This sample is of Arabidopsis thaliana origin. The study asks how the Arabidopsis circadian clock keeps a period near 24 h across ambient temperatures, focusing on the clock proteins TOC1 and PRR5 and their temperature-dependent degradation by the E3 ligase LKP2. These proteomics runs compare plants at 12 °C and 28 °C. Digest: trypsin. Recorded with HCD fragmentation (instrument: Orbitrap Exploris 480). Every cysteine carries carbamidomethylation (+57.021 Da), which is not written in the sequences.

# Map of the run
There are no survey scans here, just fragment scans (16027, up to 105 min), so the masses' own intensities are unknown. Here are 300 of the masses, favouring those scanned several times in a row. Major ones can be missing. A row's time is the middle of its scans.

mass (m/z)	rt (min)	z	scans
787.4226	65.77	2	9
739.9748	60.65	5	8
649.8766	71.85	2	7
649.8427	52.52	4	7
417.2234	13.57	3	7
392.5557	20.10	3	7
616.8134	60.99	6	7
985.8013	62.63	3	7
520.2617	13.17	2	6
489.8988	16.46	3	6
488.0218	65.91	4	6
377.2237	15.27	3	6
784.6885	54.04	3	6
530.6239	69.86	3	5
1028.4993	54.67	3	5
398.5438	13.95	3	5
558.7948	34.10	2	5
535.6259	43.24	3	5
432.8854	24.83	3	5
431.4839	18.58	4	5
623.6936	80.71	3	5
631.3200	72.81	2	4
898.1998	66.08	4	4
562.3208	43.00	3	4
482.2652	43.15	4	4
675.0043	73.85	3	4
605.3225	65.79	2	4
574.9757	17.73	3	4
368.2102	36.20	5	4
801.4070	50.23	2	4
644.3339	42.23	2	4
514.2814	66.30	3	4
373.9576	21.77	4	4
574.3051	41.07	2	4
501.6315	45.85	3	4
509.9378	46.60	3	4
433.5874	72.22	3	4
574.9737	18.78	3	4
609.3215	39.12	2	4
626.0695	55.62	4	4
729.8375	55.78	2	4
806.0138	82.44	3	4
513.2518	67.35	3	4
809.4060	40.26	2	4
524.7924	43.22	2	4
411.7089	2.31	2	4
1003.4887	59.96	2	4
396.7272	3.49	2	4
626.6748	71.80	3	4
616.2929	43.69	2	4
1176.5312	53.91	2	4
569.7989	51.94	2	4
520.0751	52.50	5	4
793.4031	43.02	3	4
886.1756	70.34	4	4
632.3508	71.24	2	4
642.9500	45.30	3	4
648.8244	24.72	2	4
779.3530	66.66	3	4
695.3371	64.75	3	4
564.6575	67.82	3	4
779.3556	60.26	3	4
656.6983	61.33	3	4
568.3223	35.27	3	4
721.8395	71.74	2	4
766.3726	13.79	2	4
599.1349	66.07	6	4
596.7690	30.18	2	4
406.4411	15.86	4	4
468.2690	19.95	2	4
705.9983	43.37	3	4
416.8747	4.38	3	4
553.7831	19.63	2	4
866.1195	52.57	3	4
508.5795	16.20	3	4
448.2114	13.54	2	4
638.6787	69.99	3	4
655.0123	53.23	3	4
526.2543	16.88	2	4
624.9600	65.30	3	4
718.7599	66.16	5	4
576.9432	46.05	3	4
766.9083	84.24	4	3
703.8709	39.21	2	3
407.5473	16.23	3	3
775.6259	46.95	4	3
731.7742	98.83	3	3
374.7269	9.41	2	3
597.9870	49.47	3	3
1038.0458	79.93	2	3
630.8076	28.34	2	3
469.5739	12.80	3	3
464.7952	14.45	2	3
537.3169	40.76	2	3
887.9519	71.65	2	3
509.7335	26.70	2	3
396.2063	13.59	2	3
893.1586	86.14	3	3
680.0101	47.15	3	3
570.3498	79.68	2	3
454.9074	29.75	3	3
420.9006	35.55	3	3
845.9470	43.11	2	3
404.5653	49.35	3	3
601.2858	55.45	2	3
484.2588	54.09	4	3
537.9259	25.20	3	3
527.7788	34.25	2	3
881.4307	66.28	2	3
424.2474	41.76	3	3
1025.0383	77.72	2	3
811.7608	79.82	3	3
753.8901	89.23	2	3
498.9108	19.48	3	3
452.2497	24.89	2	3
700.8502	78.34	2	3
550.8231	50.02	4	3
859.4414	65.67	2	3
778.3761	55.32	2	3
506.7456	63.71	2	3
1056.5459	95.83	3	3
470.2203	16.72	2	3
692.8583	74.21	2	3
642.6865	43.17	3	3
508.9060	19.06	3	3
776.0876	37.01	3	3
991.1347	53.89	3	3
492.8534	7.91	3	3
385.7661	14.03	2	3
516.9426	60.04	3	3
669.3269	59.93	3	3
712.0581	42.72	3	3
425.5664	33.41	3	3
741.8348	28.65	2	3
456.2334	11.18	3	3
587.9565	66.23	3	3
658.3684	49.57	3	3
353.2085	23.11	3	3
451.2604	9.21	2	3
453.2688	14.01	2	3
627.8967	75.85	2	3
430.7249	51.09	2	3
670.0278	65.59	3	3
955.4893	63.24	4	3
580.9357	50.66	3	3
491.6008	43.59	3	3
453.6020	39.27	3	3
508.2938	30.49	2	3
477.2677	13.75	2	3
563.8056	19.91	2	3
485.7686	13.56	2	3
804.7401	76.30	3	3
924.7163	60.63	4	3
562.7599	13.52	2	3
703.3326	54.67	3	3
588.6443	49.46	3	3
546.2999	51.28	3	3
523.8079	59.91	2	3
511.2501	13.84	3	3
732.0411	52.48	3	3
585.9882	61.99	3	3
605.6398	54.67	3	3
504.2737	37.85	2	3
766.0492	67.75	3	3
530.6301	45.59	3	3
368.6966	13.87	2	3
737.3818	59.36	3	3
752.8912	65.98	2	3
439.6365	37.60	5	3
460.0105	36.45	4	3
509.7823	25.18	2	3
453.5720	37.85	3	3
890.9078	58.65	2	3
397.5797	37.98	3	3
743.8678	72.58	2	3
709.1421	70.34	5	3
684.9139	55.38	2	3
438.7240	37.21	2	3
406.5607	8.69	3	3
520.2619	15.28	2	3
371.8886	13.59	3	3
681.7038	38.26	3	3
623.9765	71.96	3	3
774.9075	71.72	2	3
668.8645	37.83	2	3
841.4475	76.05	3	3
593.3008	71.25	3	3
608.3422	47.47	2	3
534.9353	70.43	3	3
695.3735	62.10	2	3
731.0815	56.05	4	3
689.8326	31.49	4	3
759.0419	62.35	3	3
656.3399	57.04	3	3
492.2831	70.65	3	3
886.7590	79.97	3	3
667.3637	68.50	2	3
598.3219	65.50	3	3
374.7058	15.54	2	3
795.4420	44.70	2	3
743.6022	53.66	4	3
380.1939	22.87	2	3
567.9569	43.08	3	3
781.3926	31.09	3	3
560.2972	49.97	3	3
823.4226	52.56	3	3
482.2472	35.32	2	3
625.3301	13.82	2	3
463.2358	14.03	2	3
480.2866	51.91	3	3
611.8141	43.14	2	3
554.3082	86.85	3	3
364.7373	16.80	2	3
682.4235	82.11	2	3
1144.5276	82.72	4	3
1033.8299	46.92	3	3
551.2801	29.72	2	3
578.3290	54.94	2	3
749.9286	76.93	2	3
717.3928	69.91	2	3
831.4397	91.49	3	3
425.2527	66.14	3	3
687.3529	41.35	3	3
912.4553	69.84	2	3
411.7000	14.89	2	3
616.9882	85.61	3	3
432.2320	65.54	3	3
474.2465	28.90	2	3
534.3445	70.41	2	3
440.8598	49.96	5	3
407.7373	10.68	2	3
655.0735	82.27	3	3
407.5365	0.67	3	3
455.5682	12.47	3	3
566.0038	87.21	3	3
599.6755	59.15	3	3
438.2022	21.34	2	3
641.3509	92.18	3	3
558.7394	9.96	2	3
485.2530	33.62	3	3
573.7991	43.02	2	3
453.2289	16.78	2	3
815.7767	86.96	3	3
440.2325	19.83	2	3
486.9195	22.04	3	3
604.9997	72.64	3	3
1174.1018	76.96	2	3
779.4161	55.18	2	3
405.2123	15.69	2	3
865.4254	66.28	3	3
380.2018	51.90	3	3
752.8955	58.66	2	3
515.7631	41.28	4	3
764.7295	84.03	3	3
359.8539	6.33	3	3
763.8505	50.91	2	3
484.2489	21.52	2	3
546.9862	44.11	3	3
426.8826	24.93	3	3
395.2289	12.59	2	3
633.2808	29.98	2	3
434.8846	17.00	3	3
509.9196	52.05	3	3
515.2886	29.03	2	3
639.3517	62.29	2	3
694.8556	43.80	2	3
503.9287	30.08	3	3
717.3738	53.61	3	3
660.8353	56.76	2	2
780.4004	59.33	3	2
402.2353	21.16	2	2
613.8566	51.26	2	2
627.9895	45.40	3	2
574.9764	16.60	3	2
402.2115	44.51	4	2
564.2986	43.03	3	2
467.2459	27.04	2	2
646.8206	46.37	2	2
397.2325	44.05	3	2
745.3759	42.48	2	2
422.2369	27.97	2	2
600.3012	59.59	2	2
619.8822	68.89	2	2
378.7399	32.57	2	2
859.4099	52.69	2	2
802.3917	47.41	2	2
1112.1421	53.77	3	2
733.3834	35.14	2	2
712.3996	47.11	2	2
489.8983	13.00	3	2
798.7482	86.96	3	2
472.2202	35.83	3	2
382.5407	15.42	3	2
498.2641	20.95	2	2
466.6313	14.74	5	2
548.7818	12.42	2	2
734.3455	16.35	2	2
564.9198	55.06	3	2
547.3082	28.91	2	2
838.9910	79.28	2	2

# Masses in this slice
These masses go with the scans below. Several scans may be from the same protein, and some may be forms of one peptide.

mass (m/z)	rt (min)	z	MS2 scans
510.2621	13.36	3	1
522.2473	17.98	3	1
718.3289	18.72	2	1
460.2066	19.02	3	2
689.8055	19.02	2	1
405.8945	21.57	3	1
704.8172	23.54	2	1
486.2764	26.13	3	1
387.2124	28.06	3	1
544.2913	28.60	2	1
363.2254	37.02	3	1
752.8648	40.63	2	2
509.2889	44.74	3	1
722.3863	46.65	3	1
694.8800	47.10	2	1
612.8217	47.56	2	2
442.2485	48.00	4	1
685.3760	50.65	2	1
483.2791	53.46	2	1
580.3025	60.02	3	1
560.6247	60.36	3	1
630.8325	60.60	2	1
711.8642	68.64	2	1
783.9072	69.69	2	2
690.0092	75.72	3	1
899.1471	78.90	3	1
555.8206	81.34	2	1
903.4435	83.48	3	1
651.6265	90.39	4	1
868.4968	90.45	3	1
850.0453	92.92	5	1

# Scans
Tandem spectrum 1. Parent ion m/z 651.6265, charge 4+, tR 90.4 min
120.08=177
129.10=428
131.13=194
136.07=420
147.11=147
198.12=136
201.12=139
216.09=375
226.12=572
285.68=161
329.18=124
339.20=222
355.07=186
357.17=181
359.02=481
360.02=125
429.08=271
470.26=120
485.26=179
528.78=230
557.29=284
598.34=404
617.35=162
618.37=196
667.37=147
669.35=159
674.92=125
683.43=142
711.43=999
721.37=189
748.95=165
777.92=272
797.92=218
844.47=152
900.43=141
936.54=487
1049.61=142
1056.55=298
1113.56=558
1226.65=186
Ranked matches:
1) KLQDILPQIISQLGPDNLDNLKK	0.90
Source protein: Nascent polypeptide-associated complex subunit beta (At1g73230, Q9CAT7)
Assignments: 711.43 [b6] | 1113.56 [y10] | 936.54 [b8] | 129.10 [y1-H2O] | 598.34 [b5] | 1056.55 [y9] | 557.29 [y10++] | 777.92 [y14++] | 528.78 [y9++] | 339.20 [internal LPQ] | 721.37 [y13++] | 1226.65 [y11] | 357.17 [internal LQD] | 485.26 [b4] | 617.35 [y5] | 669.35 [y12-NH3++] | 844.47 [y7] | 147.11 [y1] | 667.37 [internal PQIISQ] | 1049.61 [b9] | 683.43 [a6] | 329.18 [internal ISQ] | 470.26 [internal LQDI]

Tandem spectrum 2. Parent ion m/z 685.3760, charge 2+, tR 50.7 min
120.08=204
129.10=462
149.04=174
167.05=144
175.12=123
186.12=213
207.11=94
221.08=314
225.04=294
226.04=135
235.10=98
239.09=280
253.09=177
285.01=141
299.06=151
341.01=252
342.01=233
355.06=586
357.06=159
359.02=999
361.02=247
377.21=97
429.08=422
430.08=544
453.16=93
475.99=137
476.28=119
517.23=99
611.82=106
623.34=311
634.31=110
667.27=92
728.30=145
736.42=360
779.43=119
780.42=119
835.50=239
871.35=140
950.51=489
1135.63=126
Ranked matches:
1) FSGKDVIFVTTR	0.99
Source protein: Small ribosomal subunit protein eS7x (RPS7C, Q8LD03)
Assignments: 950.51 [y8] | 736.42 [y6] | 623.34 [y5] | 835.50 [y7] | 120.08 [Imm-F] | 1135.63 [y10] | 175.12 [y1] | 476.28 [y4] | 634.31 [b6] | 517.23 [b5-H2O] | 235.10 [b2] | 377.21 [y3] | 207.11 [a2]

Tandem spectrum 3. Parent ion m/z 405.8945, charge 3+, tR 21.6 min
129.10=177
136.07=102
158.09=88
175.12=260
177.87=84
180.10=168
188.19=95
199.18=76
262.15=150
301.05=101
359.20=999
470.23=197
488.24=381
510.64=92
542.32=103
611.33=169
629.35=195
Ranked matches:
1) KLSVGGSVEPSR	0.99
Source protein: Adagio protein 1 (ADO1, Q94BT6)
Assignments: 359.20 [y3] | 488.24 [y4] | 175.12 [y1] | 470.23 [y4-H2O] | 629.35 [b7] | 180.10 [y3++] | 262.15 [y2] | 542.32 [b6] | 158.09 [y1-NH3]

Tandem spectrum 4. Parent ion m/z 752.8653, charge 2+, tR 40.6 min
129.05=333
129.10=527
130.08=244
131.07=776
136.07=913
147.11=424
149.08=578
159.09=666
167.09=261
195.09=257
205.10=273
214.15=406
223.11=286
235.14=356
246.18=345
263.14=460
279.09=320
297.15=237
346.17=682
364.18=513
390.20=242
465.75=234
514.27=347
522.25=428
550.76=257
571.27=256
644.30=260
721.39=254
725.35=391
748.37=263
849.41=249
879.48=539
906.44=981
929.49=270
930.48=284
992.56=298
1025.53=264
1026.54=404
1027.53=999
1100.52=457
Ranked matches:
1) FAWGHGTCVVGGTR	0.90
Source protein: Adagio protein 1 (ADO1, Q94BT6)
Assignments: 906.44 [y9] | 159.09 [Imm-W] | 1100.52 [y11] | 522.25 [y10++] | 748.37 [y7] | 550.76 [y11++] | 849.41 [y8] | 390.20 [y4]

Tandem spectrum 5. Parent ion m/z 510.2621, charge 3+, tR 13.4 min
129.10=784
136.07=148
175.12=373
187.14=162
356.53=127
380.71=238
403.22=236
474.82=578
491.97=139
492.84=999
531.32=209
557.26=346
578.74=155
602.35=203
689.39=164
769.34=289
Ranked matches:
1) VARDDPDASAKLDR	0.99
Source protein: Protein REDUCED CHLOROPLAST COVERAGE 2 (REC2, F4JKH6)
Assignments: 175.12 [y1] | 557.26 [b5] | 769.34 [b7] | 380.71 [y7++] | 403.22 [y3] | 531.32 [y4] | 602.35 [y5] | 689.39 [y6]

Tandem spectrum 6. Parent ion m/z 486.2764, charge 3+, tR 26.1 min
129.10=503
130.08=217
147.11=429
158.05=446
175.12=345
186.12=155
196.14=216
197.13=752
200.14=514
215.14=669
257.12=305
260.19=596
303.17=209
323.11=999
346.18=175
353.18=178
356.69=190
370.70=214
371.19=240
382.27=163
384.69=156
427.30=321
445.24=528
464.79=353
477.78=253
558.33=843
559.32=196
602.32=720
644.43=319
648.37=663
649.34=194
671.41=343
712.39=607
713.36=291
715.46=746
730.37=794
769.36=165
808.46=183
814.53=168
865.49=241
Ranked matches:
1) QLVNHGHILVNGR	0.99
Source protein: Small ribosomal subunit protein uS4c (rps4, P56799)
Assignments: 558.33 [y5] | 445.24 [y4] | 175.12 [y1] | 671.41 [y6] | 865.49 [y8] | 346.18 [y3] | 769.36 [b7-NH3] | 384.69 [b7-H2O++]

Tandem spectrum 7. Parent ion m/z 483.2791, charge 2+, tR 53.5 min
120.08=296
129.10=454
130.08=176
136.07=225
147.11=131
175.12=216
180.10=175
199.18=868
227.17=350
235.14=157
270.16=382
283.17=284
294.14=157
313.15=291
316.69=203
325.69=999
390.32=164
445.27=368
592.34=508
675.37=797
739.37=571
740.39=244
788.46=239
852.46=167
Ranked matches:
1) ILM[Oxidation]FGGLAK	0.99
Source protein: Adagio protein 1 (ADO1, Q94BT6) (or a close relative)
Assignments: 199.18 [a2] | 675.37 [y7-CH4SO] | 739.37 [y7] | 592.34 [y6] | 129.10 [y1-H2O] | 445.27 [y5] | 227.17 [b2] | 120.08 [Imm-F] | 788.46 [y8-CH4SO] | 130.08 [y1-NH3] | 147.11 [y1]

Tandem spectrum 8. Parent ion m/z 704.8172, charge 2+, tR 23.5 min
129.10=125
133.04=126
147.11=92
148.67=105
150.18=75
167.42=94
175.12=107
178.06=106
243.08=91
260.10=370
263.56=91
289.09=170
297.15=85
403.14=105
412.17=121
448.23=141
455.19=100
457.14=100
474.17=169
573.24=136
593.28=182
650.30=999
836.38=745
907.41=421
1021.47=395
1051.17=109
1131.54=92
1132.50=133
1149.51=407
Ranked matches:
1) VCQNAWGSETTR	0.99
Source protein: Adagio protein 1 (ADO1, Q94BT6)
Assignments: 650.30 [y6] | 836.38 [y7] | 907.41 [y8] | 1149.51 [y10] | 1021.47 [y9] | 260.10 [b2] | 593.28 [y5] | 289.09 [internal CQ] | 474.17 [internal CQNA] | 573.24 [b5] | 133.04 [Imm-C(cam)] | 175.12 [y1]

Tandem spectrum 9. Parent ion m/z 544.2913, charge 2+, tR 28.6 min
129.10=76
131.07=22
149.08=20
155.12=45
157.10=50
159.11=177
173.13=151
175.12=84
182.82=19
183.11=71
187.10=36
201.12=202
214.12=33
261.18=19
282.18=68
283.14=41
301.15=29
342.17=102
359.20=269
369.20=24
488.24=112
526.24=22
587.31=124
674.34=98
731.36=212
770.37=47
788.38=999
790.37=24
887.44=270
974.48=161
Against scan 3, the neutral mass is about 128.09 Da lighter. Shared peaks include that scan's y1, y3 and y4.
Ranked matches:
1) LSVGGSVEPSR	0.99
Source protein: Adagio protein 1 (ADO1, Q94BT6)
Assignments: 788.38 [y8] | 887.44 [y9] | 359.20 [y3] | 731.36 [y7] | 201.12 [b2] | 159.11 [internal SV-CO] | 974.48 [y10] | 173.13 [a2] | 587.31 [y5] | 488.24 [y4] | 342.17 [y3-NH3] | 674.34 [y6] | 175.12 [y1] | 129.10 [internal VG-CO] | 183.11 [b2-H2O] | 282.18 [b3-H2O] | 157.10 [internal VG] | 770.37 [y8-H2O] | 187.10 [internal SV] | 214.12 [internal VGG] | 301.15 [internal SVGG]

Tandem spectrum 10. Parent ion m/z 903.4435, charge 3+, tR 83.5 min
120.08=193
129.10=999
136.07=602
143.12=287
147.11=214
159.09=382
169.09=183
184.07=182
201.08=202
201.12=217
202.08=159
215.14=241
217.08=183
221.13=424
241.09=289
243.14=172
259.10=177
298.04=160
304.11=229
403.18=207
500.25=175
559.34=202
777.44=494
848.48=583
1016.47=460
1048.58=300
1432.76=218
Ranked matches:
1) STDVKSPTAEVDDDAESLAFAVELAK	0.90
Source protein: Protein Iojap, chloroplastic (IJ, Q9LDY9)
Assignments: 129.10 [y1-H2O] | 848.48 [y8] | 777.44 [y7] | 1016.47 [b10] | 1048.58 [y10] | 304.11 [b3] | 201.12 [y2-NH3] | 147.11 [y1] | 403.18 [b4] | 559.34 [y5] | 120.08 [Imm-F]

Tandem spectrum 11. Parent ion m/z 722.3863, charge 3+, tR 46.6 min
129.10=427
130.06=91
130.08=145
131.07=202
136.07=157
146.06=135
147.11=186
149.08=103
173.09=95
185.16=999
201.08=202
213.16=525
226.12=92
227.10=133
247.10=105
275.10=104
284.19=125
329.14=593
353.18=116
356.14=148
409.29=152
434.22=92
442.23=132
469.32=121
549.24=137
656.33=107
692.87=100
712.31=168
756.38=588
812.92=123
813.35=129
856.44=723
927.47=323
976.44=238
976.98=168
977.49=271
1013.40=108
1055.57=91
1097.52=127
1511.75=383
Ranked matches:
1) IVAEQLPEETKAPQNLDAAK	0.90
Source protein: Protein REDUCED CHLOROPLAST COVERAGE 2 (REC2, F4JKH6)
Assignments: 185.16 [a2] | 856.44 [y8] | 329.14 [internal AEQ] | 756.38 [y14++] | 213.16 [b2] | 129.10 [y1-H2O] | 1511.75 [y14] | 927.47 [y9] | 977.49 [y18++ iso1] | 201.08 [internal AE] | 147.11 [y1] | 976.98 [y18++] | 356.14 [internal PEE] | 130.08 [y1-NH3] | 227.10 [internal PE] | 442.23 [internal AEQL] | 284.19 [b3] | 812.92 [y15++] | 173.09 [internal AE-CO] | 226.12 [internal PQ] | 1055.57 [y10]

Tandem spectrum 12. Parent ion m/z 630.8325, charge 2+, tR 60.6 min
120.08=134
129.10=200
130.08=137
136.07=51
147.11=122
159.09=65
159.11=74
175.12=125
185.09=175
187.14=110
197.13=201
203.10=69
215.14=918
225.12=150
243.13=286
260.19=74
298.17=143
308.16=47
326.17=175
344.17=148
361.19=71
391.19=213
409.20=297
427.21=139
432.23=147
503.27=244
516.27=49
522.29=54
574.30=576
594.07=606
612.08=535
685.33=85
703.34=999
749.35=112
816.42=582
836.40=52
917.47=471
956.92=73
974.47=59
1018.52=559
Ranked matches:
1) ELTTLEAAAWR	0.99
Source protein: Adagio protein 1 (ADO1, Q94BT6)
Assignments: 703.34 [y6] | 215.14 [a2] | 816.42 [y7] | 574.30 [y5] | 1018.52 [y9] | 917.47 [y8] | 243.13 [b2] | 503.27 [y4] | 185.09 [internal TT-H2O] | 326.17 [b3-H2O] | 225.12 [b2-H2O] | 344.17 [b3] | 432.23 [y3] | 427.21 [b4-H2O] | 175.12 [y1] | 685.33 [y6-H2O] | 203.10 [internal TT] | 159.09 [Imm-W]

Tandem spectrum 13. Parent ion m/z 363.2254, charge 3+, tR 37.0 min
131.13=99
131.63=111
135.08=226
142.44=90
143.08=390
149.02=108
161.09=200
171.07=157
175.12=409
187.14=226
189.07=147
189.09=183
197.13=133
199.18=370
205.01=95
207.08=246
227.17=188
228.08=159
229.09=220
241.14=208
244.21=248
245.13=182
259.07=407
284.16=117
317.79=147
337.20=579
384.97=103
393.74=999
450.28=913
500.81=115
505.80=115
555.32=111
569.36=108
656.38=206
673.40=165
Ranked matches:
1) STLLTAIGRR	0.99
Source protein: ABC transporter F family member 1 (ABCF1, Q9FJH6)
Assignments: 393.74 [y7++] | 450.28 [y8++] | 337.20 [y6++] | 175.12 [y1] | 199.18 [internal LL-CO] | 656.38 [y6-NH3] | 161.09 [a2] | 227.17 [internal LL] | 189.09 [b2] | 673.40 [y6] | 171.07 [b2-H2O] | 284.16 [b3-H2O] | 500.81 [y9++] | 555.32 [y5-NH3]

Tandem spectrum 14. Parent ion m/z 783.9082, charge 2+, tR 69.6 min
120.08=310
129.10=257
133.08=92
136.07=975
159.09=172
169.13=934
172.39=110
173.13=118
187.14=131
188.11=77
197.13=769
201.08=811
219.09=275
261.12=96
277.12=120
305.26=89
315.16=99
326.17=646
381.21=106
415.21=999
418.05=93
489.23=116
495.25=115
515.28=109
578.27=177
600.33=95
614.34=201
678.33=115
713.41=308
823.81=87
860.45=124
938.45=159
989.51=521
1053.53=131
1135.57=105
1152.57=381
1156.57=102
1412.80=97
Ranked matches:
1) LTGKDVVFEYPVEA	0.90
Source protein: Small ribosomal subunit protein eS7x (RPS7C, Q8LD03)
Assignments: 415.21 [y4] | 136.07 [Imm-Y] | 201.08 [y2-H2O] | 197.13 [b2-H2O] | 326.17 [internal PVE] | 989.51 [b9] | 1152.57 [b10] | 120.08 [Imm-F] | 713.41 [b7] | 219.09 [y2] | 614.34 [b6] | 578.27 [y5] | 187.14 [a2] | 277.12 [internal FE] | 489.23 [internal EYPV] | 515.28 [b5]

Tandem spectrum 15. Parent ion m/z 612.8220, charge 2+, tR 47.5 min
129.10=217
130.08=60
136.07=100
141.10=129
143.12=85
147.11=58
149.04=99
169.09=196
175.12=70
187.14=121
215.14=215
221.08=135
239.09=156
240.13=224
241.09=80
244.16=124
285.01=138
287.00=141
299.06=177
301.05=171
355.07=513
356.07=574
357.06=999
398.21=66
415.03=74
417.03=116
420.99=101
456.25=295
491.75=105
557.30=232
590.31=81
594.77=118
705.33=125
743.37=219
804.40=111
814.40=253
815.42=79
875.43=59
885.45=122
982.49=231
Ranked matches:
1) EIPAAWTPPSR	0.99
Source protein: Adagio protein 1 (ADO1, Q94BT6)
Assignments: 456.25 [y4] | 814.40 [y7] | 557.30 [y5] | 982.49 [y9] | 240.13 [internal PAA] | 743.37 [y6] | 215.14 [a2] | 885.45 [y8] | 491.75 [y9++] | 175.12 [y1]
Probable co-eluting peptide: TLKGETTTEAVDAATAEK, charge 3, m/z 612.64; its peaks: 147.11 [y1] | 590.31 [y6] | 705.33 [y7] | 804.40 [y8] | 875.43 [y9]

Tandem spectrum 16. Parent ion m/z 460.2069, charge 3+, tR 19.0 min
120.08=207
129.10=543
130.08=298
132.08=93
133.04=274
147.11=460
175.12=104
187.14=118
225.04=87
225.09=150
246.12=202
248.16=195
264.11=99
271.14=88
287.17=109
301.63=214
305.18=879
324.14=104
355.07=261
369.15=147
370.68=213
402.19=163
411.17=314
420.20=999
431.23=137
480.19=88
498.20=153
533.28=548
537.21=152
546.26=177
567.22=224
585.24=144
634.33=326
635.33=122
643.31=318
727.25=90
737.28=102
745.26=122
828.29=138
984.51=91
Ranked matches:
1) SWHSSCTLDGTK	0.99
Source protein: Adagio protein 1 (ADO1, Q94BT6) (or a close relative)
Assignments: 420.20 [y4] | 305.18 [y3] | 533.28 [y5] | 129.10 [y1-H2O] | 147.11 [y1] | 634.33 [y6] | 411.17 [b3] | 130.08 [y1-NH3] | 133.04 [Imm-C(cam)] | 567.22 [b5-H2O] | 246.12 [a2] | 248.16 [y2] | 402.19 [y4-H2O] | 498.20 [b4] | 225.09 [internal HS] | 585.24 [b5] | 828.29 [b7-H2O] | 745.26 [b6] | 287.17 [y3-H2O] | 324.14 [internal WH] | 727.25 [b6-H2O] | 480.19 [b4-H2O]

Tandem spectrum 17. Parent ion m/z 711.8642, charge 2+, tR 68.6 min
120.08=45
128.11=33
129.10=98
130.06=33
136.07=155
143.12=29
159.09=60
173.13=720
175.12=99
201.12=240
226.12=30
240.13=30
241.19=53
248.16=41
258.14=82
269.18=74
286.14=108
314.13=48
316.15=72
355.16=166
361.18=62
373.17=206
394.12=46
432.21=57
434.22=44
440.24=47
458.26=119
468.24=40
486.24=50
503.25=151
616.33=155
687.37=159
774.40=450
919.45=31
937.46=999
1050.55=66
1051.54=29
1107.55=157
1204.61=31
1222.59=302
Ranked matches:
1) SIDGIYSALAAGER	0.99
Source protein: Adagio protein 1 (ADO1, Q94BT6)
Assignments: 937.46 [y9] | 173.13 [a2] | 774.40 [y8] | 1222.59 [y12] | 201.12 [b2] | 373.17 [b4] | 355.16 [b4-H2O] | 687.37 [y7] | 1107.55 [y11] | 616.33 [y6] | 136.07 [Imm-Y] | 503.25 [y5] | 286.14 [internal IDG] | 175.12 [y1] | 316.15 [b3] | 1050.55 [y10] | 361.18 [y3] | 432.21 [y4] | 468.24 [b5-H2O] | 919.45 [y9-H2O]

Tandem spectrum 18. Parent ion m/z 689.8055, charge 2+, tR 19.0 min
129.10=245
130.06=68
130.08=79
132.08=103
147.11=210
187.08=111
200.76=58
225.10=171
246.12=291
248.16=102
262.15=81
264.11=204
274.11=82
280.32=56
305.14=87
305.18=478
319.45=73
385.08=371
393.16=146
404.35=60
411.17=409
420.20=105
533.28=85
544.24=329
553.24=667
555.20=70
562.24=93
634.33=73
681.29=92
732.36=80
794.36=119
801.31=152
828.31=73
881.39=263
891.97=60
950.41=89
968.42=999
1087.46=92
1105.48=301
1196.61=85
Same neutral mass as scan 16, at another charge and at about the same time. The peaks in common include that scan's b3, y1, y2, y3, y4, y5 and y6.
Ranked matches:
1) SWHSSCTLDGTK	0.99
Source protein: Adagio protein 1 (ADO1, Q94BT6) (or a close relative)
Assignments: 968.42 [y9] | 553.24 [y10++] | 305.18 [y3] | 411.17 [b3] | 544.24 [y10-H2O++] | 1105.48 [y10] | 246.12 [a2] | 881.39 [y8] | 129.10 [y1-H2O] | 147.11 [y1] | 225.10 [internal HS] | 393.16 [b3-H2O] | 794.36 [y7] | 420.20 [y4] | 248.16 [y2] | 1087.46 [y10-H2O] | 681.29 [precursor-NH3++] | 950.41 [y9-H2O] | 533.28 [y5] | 274.11 [b2] | 130.08 [y1-NH3] | 634.33 [y6] | 828.31 [b7-H2O]

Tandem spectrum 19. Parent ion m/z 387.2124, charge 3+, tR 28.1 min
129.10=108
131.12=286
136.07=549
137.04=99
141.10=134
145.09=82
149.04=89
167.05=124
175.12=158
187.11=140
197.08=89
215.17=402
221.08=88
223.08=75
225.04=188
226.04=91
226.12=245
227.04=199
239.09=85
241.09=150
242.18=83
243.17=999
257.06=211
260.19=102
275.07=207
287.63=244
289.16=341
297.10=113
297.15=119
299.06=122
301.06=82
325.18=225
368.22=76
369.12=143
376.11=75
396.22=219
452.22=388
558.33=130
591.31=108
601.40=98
Ranked matches:
1) LGHTLSVYGGR	0.90
Source protein: Adagio protein 1 (ADO1, Q94BT6)
Assignments: 136.07 [Imm-Y] | 452.22 [y4] | 289.16 [y3] | 175.12 [y1] | 591.31 [b6-H2O]

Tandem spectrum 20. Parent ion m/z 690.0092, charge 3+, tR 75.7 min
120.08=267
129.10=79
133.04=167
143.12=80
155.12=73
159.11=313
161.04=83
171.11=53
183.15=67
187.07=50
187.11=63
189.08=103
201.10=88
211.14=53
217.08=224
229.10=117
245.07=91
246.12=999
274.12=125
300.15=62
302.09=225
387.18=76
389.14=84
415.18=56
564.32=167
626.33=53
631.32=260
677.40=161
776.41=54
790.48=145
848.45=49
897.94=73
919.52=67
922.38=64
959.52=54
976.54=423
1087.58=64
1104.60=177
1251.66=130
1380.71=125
Ranked matches:
1) CIDEGIEFQGELLNFRK	0.99
Source protein: Adagio protein 1 (ADO1, Q94BT6)
Assignments: 246.12 [a2] | 976.54 [y8] | 120.08 [Imm-F] | 302.09 [internal DEG] | 217.08 [internal DE-CO] | 1104.60 [y9] | 133.04 [a1] | 564.32 [y4] | 677.40 [y5] | 790.48 [y6] | 1251.66 [y10] | 1380.71 [y11] | 274.12 [b2] | 245.07 [internal DE] | 389.14 [b3] | 143.12 [internal GI-CO] | 129.10 [y1-H2O] | 897.94 [y15++] | 919.52 [y7] | 1087.58 [y9-NH3] | 300.15 [internal EGI] | 415.18 [internal IDEG] | 959.52 [y8-NH3] | 626.33 [y10++] | 171.11 [internal GI] | 187.07 [internal EG]

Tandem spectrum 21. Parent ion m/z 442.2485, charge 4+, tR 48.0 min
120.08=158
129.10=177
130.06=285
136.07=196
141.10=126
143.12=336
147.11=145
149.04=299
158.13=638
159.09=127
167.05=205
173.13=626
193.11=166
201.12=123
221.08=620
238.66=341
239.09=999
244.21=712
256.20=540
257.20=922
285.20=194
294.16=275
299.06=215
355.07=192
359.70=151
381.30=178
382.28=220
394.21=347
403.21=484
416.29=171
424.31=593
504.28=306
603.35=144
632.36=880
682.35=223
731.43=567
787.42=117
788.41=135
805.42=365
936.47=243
Ranked matches:
1) RHPLVDSMVVSEIRK	0.99
Source protein: Adagio protein 1 (ADO1, Q94BT6)
Assignments: 632.36 [y5] | 731.43 [y6] | 403.21 [b7++] | 805.42 [b7] | 394.21 [b7-H2O++] | 294.16 [b2] | 936.47 [b8] | 129.10 [y1-H2O] | 416.29 [y3] | 359.70 [b6++] | 147.11 [y1] | 603.35 [b5] | 787.42 [b7-H2O]

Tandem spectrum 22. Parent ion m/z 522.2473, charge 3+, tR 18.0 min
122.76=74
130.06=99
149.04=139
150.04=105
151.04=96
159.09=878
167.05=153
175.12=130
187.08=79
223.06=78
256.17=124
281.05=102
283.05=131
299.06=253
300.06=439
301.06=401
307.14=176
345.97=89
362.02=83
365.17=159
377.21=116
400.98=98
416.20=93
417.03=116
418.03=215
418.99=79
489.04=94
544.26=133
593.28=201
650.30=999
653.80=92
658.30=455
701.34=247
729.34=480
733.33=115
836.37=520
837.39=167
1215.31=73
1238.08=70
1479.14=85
Relative to scan 8, this peptide measures about 156.10 Da heavier. Recurring here: scan 8's y1, y5, y6 and y7. Moved by the same mass: scan 8's b2 to 416.20 (b3 here), b5 to 729.34 (b6 here).
Ranked matches:
1) RVCQNAWGSETTR	0.99
Source protein: Adagio protein 1 (ADO1, Q94BT6)
Assignments: 650.30 [y6] | 159.09 [Imm-W] | 836.37 [y7] | 729.34 [b6] | 658.30 [b5] | 701.34 [a6] | 593.28 [y5] | 365.17 [b6++] | 544.26 [b4] | 175.12 [y1] | 256.17 [b2] | 377.21 [y3] | 416.20 [b3]

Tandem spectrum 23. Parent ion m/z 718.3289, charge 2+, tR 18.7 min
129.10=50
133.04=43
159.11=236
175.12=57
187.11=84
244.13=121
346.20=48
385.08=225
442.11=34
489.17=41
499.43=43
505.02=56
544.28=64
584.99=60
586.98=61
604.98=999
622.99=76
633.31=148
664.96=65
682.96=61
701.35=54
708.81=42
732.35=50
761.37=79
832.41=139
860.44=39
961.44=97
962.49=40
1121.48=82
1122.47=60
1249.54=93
Ranked matches:
1) SVGACEAQSAEGAAK	0.99
Source protein: Protein REDUCED CHLOROPLAST COVERAGE 2 (REC2, F4JKH6)
Assignments: 159.11 [a2] | 633.31 [y7] | 832.41 [y9] | 244.13 [b3] | 961.44 [y10] | 1249.54 [y13] | 187.11 [b2] | 1121.48 [y11] | 761.37 [y8] | 129.10 [y1-H2O] | 346.20 [y4] | 133.04 [Imm-C(cam)] | 489.17 [internal CEAQ]

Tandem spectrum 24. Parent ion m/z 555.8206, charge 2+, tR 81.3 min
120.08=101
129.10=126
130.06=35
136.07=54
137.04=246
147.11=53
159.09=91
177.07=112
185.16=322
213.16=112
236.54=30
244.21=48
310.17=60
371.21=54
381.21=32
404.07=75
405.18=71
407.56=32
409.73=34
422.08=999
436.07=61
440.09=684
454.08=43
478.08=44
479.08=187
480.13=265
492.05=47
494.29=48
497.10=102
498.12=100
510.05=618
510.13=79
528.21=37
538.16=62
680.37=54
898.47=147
Ranked matches:
1) VIFAWLAYK	0.99
Source protein: ABC transporter F family member 1 (ABCF1, Q9FJH6)
Assignments: 185.16 [a2] | 898.47 [y7] | 129.10 [y1-H2O] | 213.16 [b2] | 120.08 [Imm-F] | 159.09 [Imm-W] | 310.17 [y2] | 371.21 [internal AWL] | 136.07 [Imm-Y] | 680.37 [y5] | 147.11 [y1] | 494.29 [y4] | 381.21 [y3]

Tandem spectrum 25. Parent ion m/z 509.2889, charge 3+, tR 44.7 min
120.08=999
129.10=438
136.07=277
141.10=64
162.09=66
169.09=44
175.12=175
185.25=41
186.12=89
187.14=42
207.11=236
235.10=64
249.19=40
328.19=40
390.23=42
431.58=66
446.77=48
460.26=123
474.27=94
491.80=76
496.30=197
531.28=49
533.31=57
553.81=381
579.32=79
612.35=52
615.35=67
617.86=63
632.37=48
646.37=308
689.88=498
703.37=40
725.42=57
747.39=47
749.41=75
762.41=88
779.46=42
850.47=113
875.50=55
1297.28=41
Compared with scan 2, this peptide measures about 156.11 Da heavier. Shared peaks include that scan's b2 and y1. Moved by the same mass: scan 2's y3 to 533.31 (y4 here).
Ranked matches:
1) FSGKDVIFVTTRR	0.99
Source protein: Small ribosomal subunit protein eS7x (RPS7C, Q8LD03)
Assignments: 120.08 [Imm-F] | 689.88 [y12++] | 553.81 [y9++] | 646.37 [y11++] | 207.11 [a2] | 496.30 [y8++] | 175.12 [y1] | 460.26 [y12+++] | 186.12 [internal GK] | 762.41 [y6-NH3] | 615.35 [y5-NH3] | 235.10 [b2] | 617.86 [y10++] | 533.31 [y4] | 875.50 [y7-NH3] | 446.77 [y7++] | 747.39 [b7] | 390.23 [y6++]

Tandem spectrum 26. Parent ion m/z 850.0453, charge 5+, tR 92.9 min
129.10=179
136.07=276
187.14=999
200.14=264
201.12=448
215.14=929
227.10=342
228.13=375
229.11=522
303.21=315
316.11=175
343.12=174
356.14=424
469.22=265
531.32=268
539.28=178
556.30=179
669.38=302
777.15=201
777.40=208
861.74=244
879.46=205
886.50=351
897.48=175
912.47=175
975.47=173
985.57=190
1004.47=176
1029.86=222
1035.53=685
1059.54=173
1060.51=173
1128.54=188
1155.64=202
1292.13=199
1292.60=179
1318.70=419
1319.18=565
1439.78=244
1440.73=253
Ranked matches:
1) TLVQNLLDSSAPEELPNHLTLHTFQYEGLVNQIIDRK	0.90
Source protein: Small ribosomal subunit protein uS4c (rps4, P56799)
Assignments: 187.14 [a2] | 215.14 [b2] | 1035.53 [y26+++] | 229.11 [internal LD] | 201.12 [internal LD-CO] | 356.14 [internal PEE] | 1318.70 [y22++] | 228.13 [internal VQ] | 886.50 [y7] | 227.10 [internal PE] | 303.21 [y2] | 669.38 [b6] | 136.07 [Imm-Y] | 531.32 [y4] | 200.14 [internal VQ-CO] | 1439.78 [y24++] | 879.46 [y22+++] | 985.57 [y8] | 129.10 [y1-H2O] | 556.30 [b5] | 539.28 [b5-NH3] | 897.48 [b8] | 912.47 [y15++]

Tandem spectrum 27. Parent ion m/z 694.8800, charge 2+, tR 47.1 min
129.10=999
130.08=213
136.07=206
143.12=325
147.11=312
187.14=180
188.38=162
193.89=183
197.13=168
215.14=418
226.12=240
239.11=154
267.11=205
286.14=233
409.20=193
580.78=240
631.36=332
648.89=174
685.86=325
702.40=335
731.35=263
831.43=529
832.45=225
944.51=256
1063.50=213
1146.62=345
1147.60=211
Against scan 12, the neutral mass is about 128.10 Da heavier. Moved by the same mass: scan 12's y4 to 631.36 (y5 here), y5 to 702.40 (y6 here), y6 to 831.43 (y7 here), y7 to 944.51 (y8 here), y9 to 1146.62 (y10 here).
Ranked matches:
1) ELTTLEAAAWRK	0.99
Source protein: Adagio protein 1 (ADO1, Q94BT6)
Assignments: 129.10 [y1-H2O] | 831.43 [y7] | 215.14 [a2] | 1146.62 [y10] | 702.40 [y6] | 631.36 [y5] | 685.86 [precursor-H2O++] | 147.11 [y1] | 944.51 [y8] | 130.08 [y1-NH3]

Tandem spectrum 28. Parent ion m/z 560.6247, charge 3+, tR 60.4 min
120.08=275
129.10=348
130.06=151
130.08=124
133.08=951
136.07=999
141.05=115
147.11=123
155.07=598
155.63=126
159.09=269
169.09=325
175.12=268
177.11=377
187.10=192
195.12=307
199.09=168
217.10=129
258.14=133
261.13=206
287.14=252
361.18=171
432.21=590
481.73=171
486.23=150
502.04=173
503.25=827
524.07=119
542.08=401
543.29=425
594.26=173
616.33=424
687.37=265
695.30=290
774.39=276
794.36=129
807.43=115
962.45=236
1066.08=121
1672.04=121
Compared with scan 17, this peptide measures about 257.14 Da heavier. Shared peaks include that scan's y1, y3, y4, y5, y6, y7 and y8.
Ranked matches:
1) EKSIDGIYSALAAGER	0.90
Source protein: Adagio protein 1 (ADO1, Q94BT6)
Assignments: 136.07 [Imm-Y] | 503.25 [y5] | 432.21 [y4] | 616.33 [y6] | 774.39 [y8] | 175.12 [y1] | 687.37 [y7] | 287.14 [b5++] | 361.18 [y3] | 258.14 [b2]

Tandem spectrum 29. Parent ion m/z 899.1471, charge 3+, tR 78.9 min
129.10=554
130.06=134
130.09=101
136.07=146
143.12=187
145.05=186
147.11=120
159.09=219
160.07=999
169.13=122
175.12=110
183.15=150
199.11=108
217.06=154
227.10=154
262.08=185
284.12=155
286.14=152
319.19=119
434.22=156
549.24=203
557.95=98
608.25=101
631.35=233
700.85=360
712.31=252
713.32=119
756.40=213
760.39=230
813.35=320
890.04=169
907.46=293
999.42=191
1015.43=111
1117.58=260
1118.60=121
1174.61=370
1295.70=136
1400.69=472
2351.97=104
Ranked matches:
1) M[Oxidation]NPIGKVPVLETPEGPIFESNAIAR	0.90
Source protein: Probable elongation factor 1-gamma 2 (At1g57720, Q9FVT2)
Assignments: 1400.69 [y13] | 1174.61 [y11] | 700.85 [y13++] | 907.46 [y8] | 1117.58 [y10] | 631.35 [y6] | 760.39 [y7] | 756.40 [b7] | 262.08 [b2] | 284.12 [internal PEG] | 1295.70 [b12] | 175.12 [y1]

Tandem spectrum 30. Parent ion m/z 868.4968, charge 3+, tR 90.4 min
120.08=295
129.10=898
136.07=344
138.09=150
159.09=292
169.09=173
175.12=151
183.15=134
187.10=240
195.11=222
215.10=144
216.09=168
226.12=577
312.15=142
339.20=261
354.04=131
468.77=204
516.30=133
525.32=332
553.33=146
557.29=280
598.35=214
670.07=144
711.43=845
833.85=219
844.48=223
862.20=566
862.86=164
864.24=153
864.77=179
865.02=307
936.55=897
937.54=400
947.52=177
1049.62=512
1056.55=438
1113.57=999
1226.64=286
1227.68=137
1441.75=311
Same neutral mass as scan 1, in a different charge state and at about the same time. Recurring here: scan 1's b5, b6, b8, b9, y7, y9, y10 and y10++.
Ranked matches:
1) KLQDILPQIISQLGPDNLDNLKK	0.90
Source protein: Nascent polypeptide-associated complex subunit beta (At1g73230, Q9CAT7)
Assignments: 1113.57 [y10] | 129.10 [y1-H2O] | 936.55 [b8] | 711.43 [b6] | 226.12 [internal PQ] | 1049.62 [b9] | 1056.55 [y9] | 525.32 [b9++] | 1441.75 [y13] | 557.29 [y10++] | 339.20 [internal LPQ] | 844.48 [y7] | 598.35 [b5] | 468.77 [b8++] | 216.09 [internal SQ] | 516.30 [b9-H2O++]

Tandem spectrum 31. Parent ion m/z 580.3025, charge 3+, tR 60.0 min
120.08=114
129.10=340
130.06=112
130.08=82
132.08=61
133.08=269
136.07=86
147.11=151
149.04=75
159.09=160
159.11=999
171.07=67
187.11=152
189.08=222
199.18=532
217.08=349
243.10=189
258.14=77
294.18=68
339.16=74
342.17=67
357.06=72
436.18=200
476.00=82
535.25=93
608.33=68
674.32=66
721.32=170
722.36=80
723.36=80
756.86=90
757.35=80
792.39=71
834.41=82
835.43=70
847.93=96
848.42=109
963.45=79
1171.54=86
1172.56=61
Ranked matches:
1) LINQVAHEIWVCEK	0.99
Source protein: ABC transporter F family member 1 (ABCF1, Q9FJH6)
Assignments: 199.18 [a2] | 129.10 [y1-H2O] | 436.18 [y3] | 721.32 [y5] | 159.09 [Imm-W] | 147.11 [y1] | 535.25 [y4] | 756.86 [y12++] | 1171.54 [y9] | 834.41 [y6] | 130.08 [y1-NH3] | 723.36 [b12-H2O++] | 963.45 [y7] | 258.14 [y2-H2O] | 342.17 [internal NQV]

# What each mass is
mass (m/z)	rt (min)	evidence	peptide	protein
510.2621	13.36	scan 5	VARDDPDASAKLDR	REC2
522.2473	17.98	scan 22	RVCQNAWGSETTR	ADO1
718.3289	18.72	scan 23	SVGACEAQSAEGAAK	REC2
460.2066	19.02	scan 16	SWHSSCTLDGTK	ADO1 (or a close relative)
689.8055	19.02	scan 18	SWHSSCTLDGTK	ADO1 (or a close relative)
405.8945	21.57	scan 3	KLSVGGSVEPSR	ADO1
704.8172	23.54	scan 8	VCQNAWGSETTR	ADO1
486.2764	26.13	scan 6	QLVNHGHILVNGR	rps4
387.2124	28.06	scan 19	LGHTLSVYGGR	ADO1
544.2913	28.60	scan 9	LSVGGSVEPSR	ADO1
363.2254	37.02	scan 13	STLLTAIGRR	ABCF1
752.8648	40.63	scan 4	FAWGHGTCVVGGTR	ADO1
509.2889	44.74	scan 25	FSGKDVIFVTTRR	RPS7C
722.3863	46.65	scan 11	IVAEQLPEETKAPQNLDAAK	REC2
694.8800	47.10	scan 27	ELTTLEAAAWRK	ADO1
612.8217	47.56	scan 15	EIPAAWTPPSR	ADO1
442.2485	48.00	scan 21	RHPLVDSMVVSEIRK	ADO1
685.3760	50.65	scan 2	FSGKDVIFVTTR	RPS7C
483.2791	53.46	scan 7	ILM[Oxidation]FGGLAK	ADO1 (or a close relative)
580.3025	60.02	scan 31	LINQVAHEIWVCEK	ABCF1
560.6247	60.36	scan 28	EKSIDGIYSALAAGER	ADO1
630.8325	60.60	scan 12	ELTTLEAAAWR	ADO1
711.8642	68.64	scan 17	SIDGIYSALAAGER	ADO1
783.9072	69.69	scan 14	LTGKDVVFEYPVEA	RPS7C
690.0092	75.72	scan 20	CIDEGIEFQGELLNFRK	ADO1
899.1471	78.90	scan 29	M[Oxidation]NPIGKVPVLETPEGPIFESNAIAR	At1g57720
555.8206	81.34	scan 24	VIFAWLAYK	ABCF1
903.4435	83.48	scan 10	STDVKSPTAEVDDDAESLAFAVELAK	IJ
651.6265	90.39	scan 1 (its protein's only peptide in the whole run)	KLQDILPQIISQLGPDNLDNLKK	At1g73230 (rests on one peptide)
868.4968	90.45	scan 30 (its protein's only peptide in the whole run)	KLQDILPQIISQLGPDNLDNLKK	At1g73230 (rests on one peptide)
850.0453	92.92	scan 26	TLVQNLLDSSAPEELPNHLTLHTFQYEGLVNQIIDRK	rps4

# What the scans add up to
- Scans 2, 14 and 25: 3 peptides of Small ribosomal subunit protein eS7x (RPS7C, Q8LD03). These scans cover residues 88-100 and 177-190 of its 190 residues.
- Scans 3, 4, 7, 8, 9, 12, 15, 16, 17, 18, 19, 20, 21, 22, 27 and 28: 15 peptides of Adagio protein 1 (ADO1, Q94BT6). These scans cover residues 95-126, 173-188, 240-252, 271-293, 398-409, 440-461, 463-471 and 569-582 of its 609 residues. 2 of the peptides could also come from a close relative.
- Scans 5, 11 and 23: 3 peptides of Protein REDUCED CHLOROPLAST COVERAGE 2 (REC2, F4JKH6). These scans cover residues 175-189, 426-439 and 1386-1405 of its 1819 residues.
- Scans 6 and 26: 2 peptides of Small ribosomal subunit protein uS4c (rps4, P56799). These scans cover residues 109-121 and 146-182 of its 201 residues.
- Scans 13, 24 and 31: 3 peptides of ABC transporter F family member 1 (ABCF1, Q9FJH6). These scans cover residues 108-117, 507-515 and 557-570 of its 595 residues.